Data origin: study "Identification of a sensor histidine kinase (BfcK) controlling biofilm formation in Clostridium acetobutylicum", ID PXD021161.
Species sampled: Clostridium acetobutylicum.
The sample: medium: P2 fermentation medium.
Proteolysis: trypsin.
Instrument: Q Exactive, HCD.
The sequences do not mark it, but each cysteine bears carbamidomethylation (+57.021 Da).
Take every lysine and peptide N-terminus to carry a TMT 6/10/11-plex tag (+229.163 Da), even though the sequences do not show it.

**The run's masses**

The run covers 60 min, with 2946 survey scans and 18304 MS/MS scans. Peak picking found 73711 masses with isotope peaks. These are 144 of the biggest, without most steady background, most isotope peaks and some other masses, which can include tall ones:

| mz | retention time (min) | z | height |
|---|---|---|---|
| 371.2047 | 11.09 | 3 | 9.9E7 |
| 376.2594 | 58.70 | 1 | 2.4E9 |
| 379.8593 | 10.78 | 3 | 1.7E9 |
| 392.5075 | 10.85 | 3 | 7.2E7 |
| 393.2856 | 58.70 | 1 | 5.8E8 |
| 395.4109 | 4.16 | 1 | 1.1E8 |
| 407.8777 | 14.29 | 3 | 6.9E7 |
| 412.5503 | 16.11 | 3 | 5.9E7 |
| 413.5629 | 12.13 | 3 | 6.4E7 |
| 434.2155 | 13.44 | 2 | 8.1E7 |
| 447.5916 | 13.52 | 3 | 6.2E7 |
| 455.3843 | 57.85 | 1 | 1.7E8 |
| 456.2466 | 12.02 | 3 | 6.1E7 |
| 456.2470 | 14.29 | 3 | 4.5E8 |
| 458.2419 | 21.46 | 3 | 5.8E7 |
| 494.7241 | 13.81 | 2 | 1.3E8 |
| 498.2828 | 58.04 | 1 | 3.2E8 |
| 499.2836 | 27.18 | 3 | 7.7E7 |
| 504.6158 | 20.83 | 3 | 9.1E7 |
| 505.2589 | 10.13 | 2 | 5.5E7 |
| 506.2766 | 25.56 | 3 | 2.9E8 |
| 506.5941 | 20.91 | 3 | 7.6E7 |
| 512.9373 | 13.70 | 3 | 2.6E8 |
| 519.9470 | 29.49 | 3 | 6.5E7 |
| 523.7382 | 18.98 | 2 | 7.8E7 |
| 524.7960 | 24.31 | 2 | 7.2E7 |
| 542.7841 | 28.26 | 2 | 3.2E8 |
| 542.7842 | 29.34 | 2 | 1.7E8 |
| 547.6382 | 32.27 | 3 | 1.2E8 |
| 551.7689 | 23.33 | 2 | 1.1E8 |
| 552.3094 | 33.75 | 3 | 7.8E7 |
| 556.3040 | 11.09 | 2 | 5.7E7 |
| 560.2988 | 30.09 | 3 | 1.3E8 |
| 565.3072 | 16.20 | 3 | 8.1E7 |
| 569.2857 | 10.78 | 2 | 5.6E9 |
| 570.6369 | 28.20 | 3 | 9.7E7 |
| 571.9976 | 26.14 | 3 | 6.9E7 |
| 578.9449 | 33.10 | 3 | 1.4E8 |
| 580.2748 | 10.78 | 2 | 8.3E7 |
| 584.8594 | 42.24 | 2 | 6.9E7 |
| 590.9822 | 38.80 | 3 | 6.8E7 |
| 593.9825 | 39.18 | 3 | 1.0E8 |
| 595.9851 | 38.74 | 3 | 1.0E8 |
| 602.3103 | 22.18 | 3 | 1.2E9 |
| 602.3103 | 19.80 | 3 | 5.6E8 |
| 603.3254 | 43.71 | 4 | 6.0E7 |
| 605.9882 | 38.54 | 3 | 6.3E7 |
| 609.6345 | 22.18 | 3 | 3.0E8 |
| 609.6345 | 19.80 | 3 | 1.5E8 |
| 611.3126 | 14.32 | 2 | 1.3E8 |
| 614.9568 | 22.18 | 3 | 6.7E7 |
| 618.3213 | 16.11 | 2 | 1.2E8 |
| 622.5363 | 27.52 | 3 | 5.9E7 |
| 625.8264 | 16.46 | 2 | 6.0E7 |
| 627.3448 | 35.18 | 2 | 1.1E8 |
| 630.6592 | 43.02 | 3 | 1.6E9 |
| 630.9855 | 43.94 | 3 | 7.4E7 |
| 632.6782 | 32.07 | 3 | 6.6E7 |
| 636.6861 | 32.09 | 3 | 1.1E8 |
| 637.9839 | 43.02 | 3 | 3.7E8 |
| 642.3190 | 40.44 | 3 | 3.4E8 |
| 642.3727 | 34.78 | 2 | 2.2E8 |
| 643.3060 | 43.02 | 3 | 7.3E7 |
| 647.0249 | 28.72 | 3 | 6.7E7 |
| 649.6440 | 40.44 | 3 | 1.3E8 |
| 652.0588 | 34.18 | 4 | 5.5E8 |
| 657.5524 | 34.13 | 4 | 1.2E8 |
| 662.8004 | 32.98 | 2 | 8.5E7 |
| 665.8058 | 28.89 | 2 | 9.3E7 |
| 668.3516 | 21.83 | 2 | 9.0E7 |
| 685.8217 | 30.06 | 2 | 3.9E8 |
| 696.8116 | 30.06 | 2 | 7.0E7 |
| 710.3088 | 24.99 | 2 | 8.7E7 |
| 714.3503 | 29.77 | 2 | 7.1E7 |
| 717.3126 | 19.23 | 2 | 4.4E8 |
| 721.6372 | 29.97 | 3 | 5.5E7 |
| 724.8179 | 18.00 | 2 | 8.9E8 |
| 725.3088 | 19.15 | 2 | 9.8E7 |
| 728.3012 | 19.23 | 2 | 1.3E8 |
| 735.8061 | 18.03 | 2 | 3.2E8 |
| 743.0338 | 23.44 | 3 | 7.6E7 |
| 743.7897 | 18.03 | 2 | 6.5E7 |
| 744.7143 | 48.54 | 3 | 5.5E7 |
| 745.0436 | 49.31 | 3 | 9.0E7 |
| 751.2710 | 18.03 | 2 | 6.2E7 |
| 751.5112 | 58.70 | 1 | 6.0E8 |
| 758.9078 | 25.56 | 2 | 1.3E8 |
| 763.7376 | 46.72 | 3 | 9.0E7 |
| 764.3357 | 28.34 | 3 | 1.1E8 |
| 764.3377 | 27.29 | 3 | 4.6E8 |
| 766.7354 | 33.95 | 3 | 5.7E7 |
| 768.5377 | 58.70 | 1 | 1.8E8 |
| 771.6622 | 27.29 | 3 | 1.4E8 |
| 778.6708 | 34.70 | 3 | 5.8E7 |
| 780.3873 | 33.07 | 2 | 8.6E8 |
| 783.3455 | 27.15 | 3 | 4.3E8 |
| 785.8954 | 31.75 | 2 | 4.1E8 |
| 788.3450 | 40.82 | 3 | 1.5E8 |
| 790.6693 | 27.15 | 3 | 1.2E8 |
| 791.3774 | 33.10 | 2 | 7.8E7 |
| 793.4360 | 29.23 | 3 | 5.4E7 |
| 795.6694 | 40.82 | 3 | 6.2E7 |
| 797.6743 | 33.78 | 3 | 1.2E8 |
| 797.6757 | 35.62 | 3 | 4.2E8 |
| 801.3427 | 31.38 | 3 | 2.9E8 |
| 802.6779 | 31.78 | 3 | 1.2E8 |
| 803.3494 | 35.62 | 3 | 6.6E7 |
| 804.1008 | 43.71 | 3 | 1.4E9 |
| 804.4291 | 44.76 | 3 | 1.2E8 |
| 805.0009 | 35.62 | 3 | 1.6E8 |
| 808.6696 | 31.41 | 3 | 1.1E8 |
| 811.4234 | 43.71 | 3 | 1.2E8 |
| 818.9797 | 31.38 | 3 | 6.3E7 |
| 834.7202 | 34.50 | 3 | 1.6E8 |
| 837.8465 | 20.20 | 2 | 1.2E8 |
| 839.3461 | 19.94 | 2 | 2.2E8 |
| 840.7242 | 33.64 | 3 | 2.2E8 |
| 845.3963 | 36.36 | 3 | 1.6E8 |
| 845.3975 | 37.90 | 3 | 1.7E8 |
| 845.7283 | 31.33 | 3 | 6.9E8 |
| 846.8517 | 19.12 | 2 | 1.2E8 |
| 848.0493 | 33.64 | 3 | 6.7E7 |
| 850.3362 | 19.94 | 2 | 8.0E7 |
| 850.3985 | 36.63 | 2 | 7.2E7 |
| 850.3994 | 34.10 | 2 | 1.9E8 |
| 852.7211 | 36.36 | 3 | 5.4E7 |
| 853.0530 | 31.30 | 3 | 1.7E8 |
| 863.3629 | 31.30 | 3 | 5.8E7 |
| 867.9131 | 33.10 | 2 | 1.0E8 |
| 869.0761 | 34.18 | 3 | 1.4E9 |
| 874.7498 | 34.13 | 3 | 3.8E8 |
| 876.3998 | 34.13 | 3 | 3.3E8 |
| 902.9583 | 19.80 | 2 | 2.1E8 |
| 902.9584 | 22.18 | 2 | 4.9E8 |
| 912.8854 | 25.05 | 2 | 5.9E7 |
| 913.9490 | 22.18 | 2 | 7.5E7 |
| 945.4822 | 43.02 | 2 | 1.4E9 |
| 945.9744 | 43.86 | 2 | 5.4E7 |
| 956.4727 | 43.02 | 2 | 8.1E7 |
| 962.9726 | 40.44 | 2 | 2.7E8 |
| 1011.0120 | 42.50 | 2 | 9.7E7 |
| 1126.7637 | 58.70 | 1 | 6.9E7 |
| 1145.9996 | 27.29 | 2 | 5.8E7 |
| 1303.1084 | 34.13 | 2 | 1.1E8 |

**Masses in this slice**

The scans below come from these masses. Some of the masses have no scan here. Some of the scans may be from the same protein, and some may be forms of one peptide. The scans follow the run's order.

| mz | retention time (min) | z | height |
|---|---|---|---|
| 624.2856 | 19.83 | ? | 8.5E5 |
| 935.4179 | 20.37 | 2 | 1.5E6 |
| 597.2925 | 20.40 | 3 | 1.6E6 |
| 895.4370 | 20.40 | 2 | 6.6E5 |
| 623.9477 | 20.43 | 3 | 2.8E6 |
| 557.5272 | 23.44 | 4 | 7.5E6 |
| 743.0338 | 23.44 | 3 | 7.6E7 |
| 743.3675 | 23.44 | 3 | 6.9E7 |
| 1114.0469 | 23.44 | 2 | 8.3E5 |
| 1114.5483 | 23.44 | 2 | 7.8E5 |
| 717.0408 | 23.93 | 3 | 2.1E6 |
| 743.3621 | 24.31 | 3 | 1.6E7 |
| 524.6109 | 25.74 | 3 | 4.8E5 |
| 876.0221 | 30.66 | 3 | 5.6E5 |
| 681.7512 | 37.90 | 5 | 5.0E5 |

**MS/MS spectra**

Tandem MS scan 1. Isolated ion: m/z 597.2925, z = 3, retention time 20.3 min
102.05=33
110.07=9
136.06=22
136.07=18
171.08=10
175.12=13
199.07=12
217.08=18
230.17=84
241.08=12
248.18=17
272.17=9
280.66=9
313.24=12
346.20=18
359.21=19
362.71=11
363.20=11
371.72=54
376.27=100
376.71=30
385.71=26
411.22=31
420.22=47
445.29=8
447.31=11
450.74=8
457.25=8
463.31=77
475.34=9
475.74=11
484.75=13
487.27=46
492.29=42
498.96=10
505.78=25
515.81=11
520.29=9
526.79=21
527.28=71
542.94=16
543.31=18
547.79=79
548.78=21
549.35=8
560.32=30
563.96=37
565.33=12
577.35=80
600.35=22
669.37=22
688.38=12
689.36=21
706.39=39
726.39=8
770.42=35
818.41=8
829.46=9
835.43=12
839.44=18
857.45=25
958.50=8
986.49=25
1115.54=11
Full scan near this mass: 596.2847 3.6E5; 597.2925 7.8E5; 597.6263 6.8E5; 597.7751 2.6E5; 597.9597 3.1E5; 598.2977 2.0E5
Plausible peptides:
* EQLS[Phospho]TSEENSK - 85%
* EQLST[Phospho]SEENSK - 10%
The fragments leave the site open.
From: Alpha-S2-casein (CSN1S2, P02663, Bos taurus), a common contaminant
Fragment ions, taking the likeliest candidate: 102.05 imm E, 230.17 tag ion, 280.66 y3-NH3++, 359.21 b1, 376.27 y1, 445.29 y2-H2O, 463.31 y2, 487.27 b2, 560.32 y3-NH3, 577.35 y3, 600.35 b3, 669.37 b4-H3PO4, 688.38 y4-H2O, 689.36 y4-NH3, 706.39 y4, 770.42 b5-H3PO4, 818.41 y5-NH3, 835.43 y5, 857.45 b6-H3PO4, 986.49 b7-H3PO4, 1115.54 b8-H3PO4

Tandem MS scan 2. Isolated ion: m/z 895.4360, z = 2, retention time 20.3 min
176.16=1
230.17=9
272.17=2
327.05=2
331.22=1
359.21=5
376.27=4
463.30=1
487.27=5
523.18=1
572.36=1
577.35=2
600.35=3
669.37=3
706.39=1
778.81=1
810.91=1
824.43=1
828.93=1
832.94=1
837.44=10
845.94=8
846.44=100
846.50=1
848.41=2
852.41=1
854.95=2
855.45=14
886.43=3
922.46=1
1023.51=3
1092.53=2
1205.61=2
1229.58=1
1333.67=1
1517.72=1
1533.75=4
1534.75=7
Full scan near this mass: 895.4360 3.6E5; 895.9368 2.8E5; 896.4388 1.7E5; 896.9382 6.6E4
Same neutral mass as scan 1, at another charge and at about the same time. Recurring here: scan 1's b1, b2, b3, y1, y2, y3 and y4.
Plausible peptides:
* EQLS[Phospho]TSEENSK - 95%
From: Alpha-S2-casein (CSN1S2, P02663, Bos taurus), a common contaminant
Fragment ions: 230.17 tag ion, 331.22 a1, 359.21 b1, 376.27 y1, 463.30 y2, 487.27 b2, 572.36 a3, 577.35 y3, 600.35 b3, 669.37 b4-H3PO4, 706.39 y4, 846.44 precursor-H3PO4++, 886.43 precursor-H2O++, 922.46 y6, 1023.51 y7, 1092.53 y8-H3PO4, 1205.61 y9-H3PO4, 1229.58 b9-H3PO4, 1333.67 y10-H3PO4

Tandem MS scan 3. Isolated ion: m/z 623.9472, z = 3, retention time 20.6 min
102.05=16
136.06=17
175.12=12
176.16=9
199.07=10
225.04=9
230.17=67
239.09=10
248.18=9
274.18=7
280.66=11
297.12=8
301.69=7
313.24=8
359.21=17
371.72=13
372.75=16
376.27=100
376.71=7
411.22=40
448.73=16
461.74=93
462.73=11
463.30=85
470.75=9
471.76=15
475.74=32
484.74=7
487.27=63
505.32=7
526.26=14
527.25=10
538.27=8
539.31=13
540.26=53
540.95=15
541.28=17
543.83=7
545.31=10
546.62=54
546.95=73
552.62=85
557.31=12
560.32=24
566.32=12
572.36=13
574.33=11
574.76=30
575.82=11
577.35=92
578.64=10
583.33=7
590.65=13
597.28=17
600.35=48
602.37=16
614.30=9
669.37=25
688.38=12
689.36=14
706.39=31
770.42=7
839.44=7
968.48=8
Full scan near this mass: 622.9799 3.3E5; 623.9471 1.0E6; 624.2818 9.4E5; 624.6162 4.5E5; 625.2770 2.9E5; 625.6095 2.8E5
Plausible peptides:
* EQLS[Phospho]TS[Phospho]EENSK - 50%
* EQLST[Phospho]S[Phospho]EENSK - 45%
* EQLS[Phospho]T[Phospho]SEENSK - 5%
The fragments leave the site open.
From: Alpha-S2-casein (CSN1S2, P02663, Bos taurus), a common contaminant
Fragment ions, taking the likeliest candidate: 102.05 imm E, 230.17 tag ion, 280.66 y3-NH3++, 359.21 b1, 376.27 y1, 463.30 y2, 487.27 b2, 560.32 y3-NH3, 572.36 a3, 577.35 y3, 583.33 b3-NH3, 600.35 b3, 669.37 b4-H3PO4, 688.38 y4-H2O, 689.36 y4-NH3, 706.39 y4, 770.42 b5-H3PO4

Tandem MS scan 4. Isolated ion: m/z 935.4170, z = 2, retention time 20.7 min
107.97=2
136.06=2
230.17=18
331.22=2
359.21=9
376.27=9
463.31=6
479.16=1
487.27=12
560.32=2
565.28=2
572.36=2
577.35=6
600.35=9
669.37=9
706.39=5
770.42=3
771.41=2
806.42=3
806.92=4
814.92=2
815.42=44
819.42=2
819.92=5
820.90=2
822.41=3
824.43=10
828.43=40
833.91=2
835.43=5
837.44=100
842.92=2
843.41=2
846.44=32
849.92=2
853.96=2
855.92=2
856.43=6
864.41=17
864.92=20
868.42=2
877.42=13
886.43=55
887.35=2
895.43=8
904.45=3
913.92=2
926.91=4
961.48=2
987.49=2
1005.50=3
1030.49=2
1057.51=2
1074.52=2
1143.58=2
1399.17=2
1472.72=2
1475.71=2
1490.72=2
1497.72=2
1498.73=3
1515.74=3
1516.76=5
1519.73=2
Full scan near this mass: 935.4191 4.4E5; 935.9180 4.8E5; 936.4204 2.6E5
Against scan 2, the neutral mass is about 79.96 Da heavier. The peaks in common include that scan's b1, b2, b3, y1, y2, y3 and y4.
Plausible peptides:
* EQLS[Phospho]TS[Phospho]EENSK - 95%
From: Alpha-S2-casein (CSN1S2, P02663, Bos taurus), a common contaminant
Fragment ions: 230.17 tag ion, 331.22 a1, 359.21 b1, 376.27 y1, 463.31 y2, 487.27 b2, 560.32 y3-NH3, 572.36 a3, 577.35 y3, 600.35 b3, 669.37 b4-H3PO4, 706.39 y4, 770.42 b5-H3PO4, 835.43 y5, 886.43 precursor-H3PO4++, 904.45 y6-H3PO4, 1005.50 y7-H3PO4

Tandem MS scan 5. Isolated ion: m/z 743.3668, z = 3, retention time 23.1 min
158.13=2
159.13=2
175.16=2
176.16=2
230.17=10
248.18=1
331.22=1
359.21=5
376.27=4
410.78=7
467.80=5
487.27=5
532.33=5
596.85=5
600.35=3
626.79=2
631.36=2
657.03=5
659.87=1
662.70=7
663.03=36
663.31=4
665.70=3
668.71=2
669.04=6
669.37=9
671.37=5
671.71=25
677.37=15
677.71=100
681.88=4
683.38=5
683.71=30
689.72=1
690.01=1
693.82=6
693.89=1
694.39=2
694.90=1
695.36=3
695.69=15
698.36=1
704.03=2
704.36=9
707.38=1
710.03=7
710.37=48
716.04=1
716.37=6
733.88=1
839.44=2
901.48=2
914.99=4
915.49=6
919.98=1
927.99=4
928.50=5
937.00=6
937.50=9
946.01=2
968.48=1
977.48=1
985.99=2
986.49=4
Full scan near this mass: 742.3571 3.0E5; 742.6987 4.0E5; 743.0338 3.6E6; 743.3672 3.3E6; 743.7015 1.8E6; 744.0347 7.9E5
Plausible peptides:
* EQLS[Phospho]TS[Phospho]EENSKK selected as M+1 - 90%
From: Alpha-S2-casein (CSN1S2, P02663, Bos taurus), a common contaminant
Fragment ions: 230.17 tag ion, 331.22 a1, 359.21 b1, 376.27 y1, 410.78 y3++, 467.80 y4++, 487.27 b2, 532.33 y5++, 596.85 y6++, 600.35 b3, 631.36 y7-H3PO4++, 669.37 b4-H3PO4, 681.88 y8-H3PO4++, 710.37 precursor-H3PO4+++

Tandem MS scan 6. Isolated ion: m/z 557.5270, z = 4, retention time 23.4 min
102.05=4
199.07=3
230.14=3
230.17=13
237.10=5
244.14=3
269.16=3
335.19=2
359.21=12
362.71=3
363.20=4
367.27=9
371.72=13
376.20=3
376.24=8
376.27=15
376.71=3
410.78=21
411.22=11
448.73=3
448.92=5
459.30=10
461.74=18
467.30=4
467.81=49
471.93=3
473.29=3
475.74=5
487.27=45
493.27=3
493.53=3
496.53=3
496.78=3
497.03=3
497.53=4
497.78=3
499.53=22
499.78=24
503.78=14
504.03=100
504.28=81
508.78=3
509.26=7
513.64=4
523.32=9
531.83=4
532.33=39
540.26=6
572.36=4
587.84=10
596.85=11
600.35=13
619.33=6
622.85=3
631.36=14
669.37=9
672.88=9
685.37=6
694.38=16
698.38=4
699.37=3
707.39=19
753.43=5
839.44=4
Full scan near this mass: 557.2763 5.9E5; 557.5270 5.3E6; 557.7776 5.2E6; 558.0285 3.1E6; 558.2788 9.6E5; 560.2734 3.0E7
Against scan 4, this peptide measures about 357.26 Da heavier. Recurring here: scan 4's b1, b2, b3 and y1.
Plausible peptides:
* EQLS[Phospho]TS[Phospho]EENSKK - 75%
* EQLST[Phospho]S[Phospho]EENSKK - 10%
* EQLS[Phospho]T[Phospho]SEENSKK - 10%
The fragments leave the site open.
From: Alpha-S2-casein (CSN1S2, P02663, Bos taurus), a common contaminant
Fragment ions, taking the likeliest candidate: 102.05 imm E, 230.17 tag ion, 359.21 b1, 367.27 y2++, 376.27 y1, 410.78 y3++, 459.30 y4-NH3++, 467.81 y4++, 487.27 b2, 523.32 y5-H2O++, 532.33 y5++, 572.36 a3, 587.84 y6-H2O++, 596.85 y6++, 600.35 b3, 631.36 y7-H3PO4++, 669.37 b4-H3PO4

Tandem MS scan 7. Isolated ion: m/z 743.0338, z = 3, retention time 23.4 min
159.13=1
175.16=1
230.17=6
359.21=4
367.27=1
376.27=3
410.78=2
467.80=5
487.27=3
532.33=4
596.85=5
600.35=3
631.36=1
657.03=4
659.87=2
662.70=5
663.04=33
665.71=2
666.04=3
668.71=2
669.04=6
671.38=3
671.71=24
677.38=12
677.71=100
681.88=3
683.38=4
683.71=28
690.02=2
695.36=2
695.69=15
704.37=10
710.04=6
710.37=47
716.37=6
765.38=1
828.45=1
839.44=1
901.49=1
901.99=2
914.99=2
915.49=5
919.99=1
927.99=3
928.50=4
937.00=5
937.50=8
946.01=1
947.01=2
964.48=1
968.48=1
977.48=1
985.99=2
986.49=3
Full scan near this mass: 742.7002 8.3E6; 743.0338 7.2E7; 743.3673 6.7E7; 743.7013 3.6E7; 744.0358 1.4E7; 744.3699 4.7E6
Compared with scan 4, this peptide measures about 357.26 Da heavier. Shared peaks include scan 4's b1, b2, b3 and y1.
Plausible peptides:
* EQLS[Phospho]TS[Phospho]EENSKK - 85%
* EQLS[Phospho]T[Phospho]SEENSKK - 10%
* EQLST[Phospho]S[Phospho]EENSKK - 5%
The fragments leave the site open.
From: Alpha-S2-casein (CSN1S2, P02663, Bos taurus), a common contaminant
Fragment ions, taking the likeliest candidate: 230.17 tag ion, 359.21 b1, 367.27 y2++, 376.27 y1, 410.78 y3++, 467.80 y4++, 487.27 b2, 532.33 y5++, 596.85 y6++, 600.35 b3, 631.36 y7-H3PO4++, 681.88 y8-H3PO4++, 710.37 precursor-H3PO4+++, 765.38 y9-H3PO4++

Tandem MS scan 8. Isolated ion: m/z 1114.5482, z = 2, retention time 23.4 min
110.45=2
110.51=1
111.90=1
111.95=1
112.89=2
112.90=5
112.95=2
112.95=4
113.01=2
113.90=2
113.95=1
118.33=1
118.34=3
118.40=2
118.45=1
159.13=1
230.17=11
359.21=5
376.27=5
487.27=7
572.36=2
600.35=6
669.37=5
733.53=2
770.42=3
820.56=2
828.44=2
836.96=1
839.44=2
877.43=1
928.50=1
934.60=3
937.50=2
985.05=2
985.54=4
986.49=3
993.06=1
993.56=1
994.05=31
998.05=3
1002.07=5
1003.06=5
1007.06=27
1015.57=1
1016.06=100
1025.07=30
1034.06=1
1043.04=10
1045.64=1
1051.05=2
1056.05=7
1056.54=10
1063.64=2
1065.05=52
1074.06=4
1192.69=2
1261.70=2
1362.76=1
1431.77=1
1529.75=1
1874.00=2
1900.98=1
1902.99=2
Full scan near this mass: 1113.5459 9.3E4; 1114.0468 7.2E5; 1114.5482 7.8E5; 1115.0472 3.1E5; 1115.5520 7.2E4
Plausible peptides:
* EQLS[Phospho]TS[Phospho]EENSKK selected as M+1 - 90%
* EQLST[Phospho]S[Phospho]EENSKK selected as M+1 - 5%
The fragments leave the site open.
From: Alpha-S2-casein (CSN1S2, P02663, Bos taurus), a common contaminant
Fragment ions, taking the likeliest candidate: 230.17 tag ion, 359.21 b1, 376.27 y1, 487.27 b2, 572.36 a3, 600.35 b3, 669.37 b4-H3PO4, 733.53 y2, 770.42 b5-H3PO4, 820.56 y3, 934.60 y4, 1045.64 y5-H2O, 1063.64 y5, 1065.05 precursor-H3PO4++, 1192.69 y6, 1261.70 y7-H3PO4, 1362.76 y8-H3PO4, 1529.75 y9-H3PO4

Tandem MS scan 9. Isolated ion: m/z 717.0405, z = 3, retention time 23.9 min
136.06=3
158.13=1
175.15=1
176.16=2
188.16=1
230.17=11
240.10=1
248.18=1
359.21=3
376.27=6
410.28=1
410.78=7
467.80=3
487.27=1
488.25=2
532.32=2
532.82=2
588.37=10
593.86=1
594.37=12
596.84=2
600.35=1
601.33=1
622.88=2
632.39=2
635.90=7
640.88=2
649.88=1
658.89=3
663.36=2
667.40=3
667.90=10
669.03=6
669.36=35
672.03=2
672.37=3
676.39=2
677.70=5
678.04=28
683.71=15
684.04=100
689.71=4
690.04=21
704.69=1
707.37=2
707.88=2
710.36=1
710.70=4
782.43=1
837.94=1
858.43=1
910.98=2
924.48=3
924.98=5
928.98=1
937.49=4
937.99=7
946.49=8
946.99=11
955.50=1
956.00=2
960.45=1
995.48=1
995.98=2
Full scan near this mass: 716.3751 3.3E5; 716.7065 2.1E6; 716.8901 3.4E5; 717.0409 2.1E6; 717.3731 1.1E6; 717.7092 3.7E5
Plausible peptides:
* EQ[Deamidated]LST[Phospho]SEENSKK selected as M+1 - 60%
* EQLS[Phospho]TSEENSKK selected as M+2 - 5%
* other - 35%
From: Alpha-S2-casein (CSN1S2, P02663, Bos taurus), a common contaminant, if the peptide is right
Fragment ions, taking the likeliest candidate: 230.17 tag ion, 359.21 b1, 376.27 y1, 410.78 y3++, 467.80 y4++, 488.25 b2, 532.32 y5++, 596.84 y6++, 601.33 b3, 684.04 precursor-H3PO4+++, 710.70 precursor-H2O+++, 858.43 b6-H3PO4

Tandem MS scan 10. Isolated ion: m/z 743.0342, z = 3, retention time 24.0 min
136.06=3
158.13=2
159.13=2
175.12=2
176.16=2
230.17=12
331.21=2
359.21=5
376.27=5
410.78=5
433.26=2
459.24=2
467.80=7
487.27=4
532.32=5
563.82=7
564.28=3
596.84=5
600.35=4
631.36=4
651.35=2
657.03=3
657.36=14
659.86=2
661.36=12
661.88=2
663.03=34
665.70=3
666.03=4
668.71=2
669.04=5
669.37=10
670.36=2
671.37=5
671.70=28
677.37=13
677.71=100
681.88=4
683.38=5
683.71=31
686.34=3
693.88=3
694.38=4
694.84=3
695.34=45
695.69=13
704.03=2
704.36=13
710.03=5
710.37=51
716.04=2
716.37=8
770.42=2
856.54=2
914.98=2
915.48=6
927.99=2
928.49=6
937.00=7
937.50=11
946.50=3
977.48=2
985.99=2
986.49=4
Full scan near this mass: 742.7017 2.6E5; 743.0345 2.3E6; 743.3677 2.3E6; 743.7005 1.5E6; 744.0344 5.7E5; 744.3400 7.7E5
Same precursor as scan 7. The peaks in common include scan 7's b1, b2, b3, y1, y3++, y4++, y5++ and y6++.
Plausible peptides:
* EQLS[Phospho]TS[Phospho]EENSKK - 95%
From: Alpha-S2-casein (CSN1S2, P02663, Bos taurus), a common contaminant
Fragment ions: 230.17 tag ion, 331.21 a1, 359.21 b1, 376.27 y1, 410.78 y3++, 467.80 y4++, 487.27 b2, 532.32 y5++, 596.84 y6++, 600.35 b3, 631.36 y7-H3PO4++, 669.37 b4-H3PO4, 681.88 y8-H3PO4++, 710.37 precursor-H3PO4+++, 770.42 b5-H3PO4

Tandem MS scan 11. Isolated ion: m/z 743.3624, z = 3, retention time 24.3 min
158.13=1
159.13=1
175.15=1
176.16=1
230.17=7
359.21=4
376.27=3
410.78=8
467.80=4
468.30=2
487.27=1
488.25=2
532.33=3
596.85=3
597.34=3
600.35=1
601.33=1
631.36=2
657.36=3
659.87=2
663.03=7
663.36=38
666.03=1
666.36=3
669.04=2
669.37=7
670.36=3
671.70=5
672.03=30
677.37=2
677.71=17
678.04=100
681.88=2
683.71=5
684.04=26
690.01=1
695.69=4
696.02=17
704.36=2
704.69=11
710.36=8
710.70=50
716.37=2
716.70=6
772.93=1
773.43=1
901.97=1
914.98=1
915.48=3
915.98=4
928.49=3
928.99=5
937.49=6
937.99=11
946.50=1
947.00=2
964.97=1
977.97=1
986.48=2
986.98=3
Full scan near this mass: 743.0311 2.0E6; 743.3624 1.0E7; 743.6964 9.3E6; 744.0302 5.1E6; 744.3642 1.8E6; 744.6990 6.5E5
Plausible peptides:
* EQLS[Phospho]TS[Phospho]EENSKK selected as M+1 - 80%
* other - 20%
From: Alpha-S2-casein (CSN1S2, P02663, Bos taurus), a common contaminant, if the peptide is right
Fragment ions: 230.17 tag ion, 359.21 b1, 376.27 y1, 410.78 y3++, 467.80 y4++, 487.27 b2, 532.33 y5++, 596.85 y6++, 600.35 b3, 631.36 y7-H3PO4++, 669.37 b4-H3PO4, 681.88 y8-H3PO4++, 710.36 precursor-H3PO4+++, 710.70 precursor-H3PO4+++ isotope

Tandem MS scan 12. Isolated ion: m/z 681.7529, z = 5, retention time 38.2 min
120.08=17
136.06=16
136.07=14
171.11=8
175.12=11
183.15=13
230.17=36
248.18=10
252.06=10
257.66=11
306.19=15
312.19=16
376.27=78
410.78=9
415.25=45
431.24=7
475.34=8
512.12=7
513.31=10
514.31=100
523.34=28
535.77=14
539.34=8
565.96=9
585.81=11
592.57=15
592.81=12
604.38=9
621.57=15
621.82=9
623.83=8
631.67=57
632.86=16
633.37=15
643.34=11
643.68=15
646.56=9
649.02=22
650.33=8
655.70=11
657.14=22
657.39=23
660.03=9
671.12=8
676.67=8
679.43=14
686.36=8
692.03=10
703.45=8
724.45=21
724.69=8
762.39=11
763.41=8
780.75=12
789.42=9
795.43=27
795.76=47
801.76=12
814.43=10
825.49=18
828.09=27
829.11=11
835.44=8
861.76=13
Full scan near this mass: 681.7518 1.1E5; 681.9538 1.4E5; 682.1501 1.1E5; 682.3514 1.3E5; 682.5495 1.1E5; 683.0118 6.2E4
Plausible peptides:
* NAVPITPT[Phospho]LN[Deamidated]REQLS[Phospho]TSEENSKK - 20%
* NAVPITPT[Phospho]LNREQLS[Phospho]TSEEN[Deamidated]SKK - 20%
* NAVPITPT[Phospho]LNREQLS[Phospho]TSEENSKK selected as M+1 - 10%
* NAVPITPTLNREQLS[Phospho]T[Phospho]SEENSKK selected as M+1 - 5%
* other - 45%
From: Alpha-S2-casein (CSN1S2, P02663, Bos taurus), a common contaminant, if the peptide is right
Fragment ions, taking the likeliest candidate: 230.17 tag ion, 312.19 int PIT, 376.27 y1, 410.78 y3++, 415.25 b2, 514.31 b3, 724.45 b5, 825.49 b6

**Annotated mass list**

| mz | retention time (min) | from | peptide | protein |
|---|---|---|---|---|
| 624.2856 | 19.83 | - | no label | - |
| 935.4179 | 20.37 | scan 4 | EQLS[Phospho]TS[Phospho]EENSK | CSN1S2 of Bos taurus, a contaminant |
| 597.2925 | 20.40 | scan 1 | EQLS[Phospho]TSEENSK (site uncertain) | CSN1S2 of Bos taurus, a contaminant |
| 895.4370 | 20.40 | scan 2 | EQLS[Phospho]TSEENSK | CSN1S2 of Bos taurus, a contaminant |
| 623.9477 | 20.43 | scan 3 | EQLS[Phospho]TS[Phospho]EENSK (site uncertain) | CSN1S2 of Bos taurus, a contaminant |
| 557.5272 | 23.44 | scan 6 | EQLS[Phospho]TS[Phospho]EENSKK (site uncertain) | CSN1S2 of Bos taurus, a contaminant |
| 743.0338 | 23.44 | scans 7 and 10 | EQLS[Phospho]TS[Phospho]EENSKK | CSN1S2 of Bos taurus, a contaminant |
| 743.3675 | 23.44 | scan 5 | EQLS[Phospho]TS[Phospho]EENSKK selected as M+1 | CSN1S2 of Bos taurus, a contaminant |
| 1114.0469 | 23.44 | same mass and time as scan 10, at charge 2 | EQLS[Phospho]TS[Phospho]EENSKK | CSN1S2 of Bos taurus, a contaminant |
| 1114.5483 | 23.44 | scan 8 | EQLS[Phospho]TS[Phospho]EENSKK selected as M+1 (site uncertain) | CSN1S2 of Bos taurus, a contaminant |
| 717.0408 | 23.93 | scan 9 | EQ[Deamidated]LST[Phospho]SEENSKK selected as M+1 (uncertain) | CSN1S2 of Bos taurus, a contaminant, if the peptide is right |
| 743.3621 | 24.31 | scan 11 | EQLS[Phospho]TS[Phospho]EENSKK selected as M+1 (uncertain) | CSN1S2 of Bos taurus, a contaminant, if the peptide is right |
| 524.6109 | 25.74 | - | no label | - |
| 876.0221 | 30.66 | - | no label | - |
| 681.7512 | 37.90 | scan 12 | NAVPITPT[Phospho]LN[Deamidated]REQLS[Phospho]TSEENSKK (only a guess) | CSN1S2 of Bos taurus, a contaminant, if the peptide is right |

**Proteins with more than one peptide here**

- Scans 1, 2, 3, 4, 5, 6, 7, 8 and 10: 2 peptides of Alpha-S2-casein (CSN1S2, P02663, Bos taurus), a common contaminant. These scans cover residues 141-152 of its 222 residues. Scans 9, 11 and 12 may belong here too.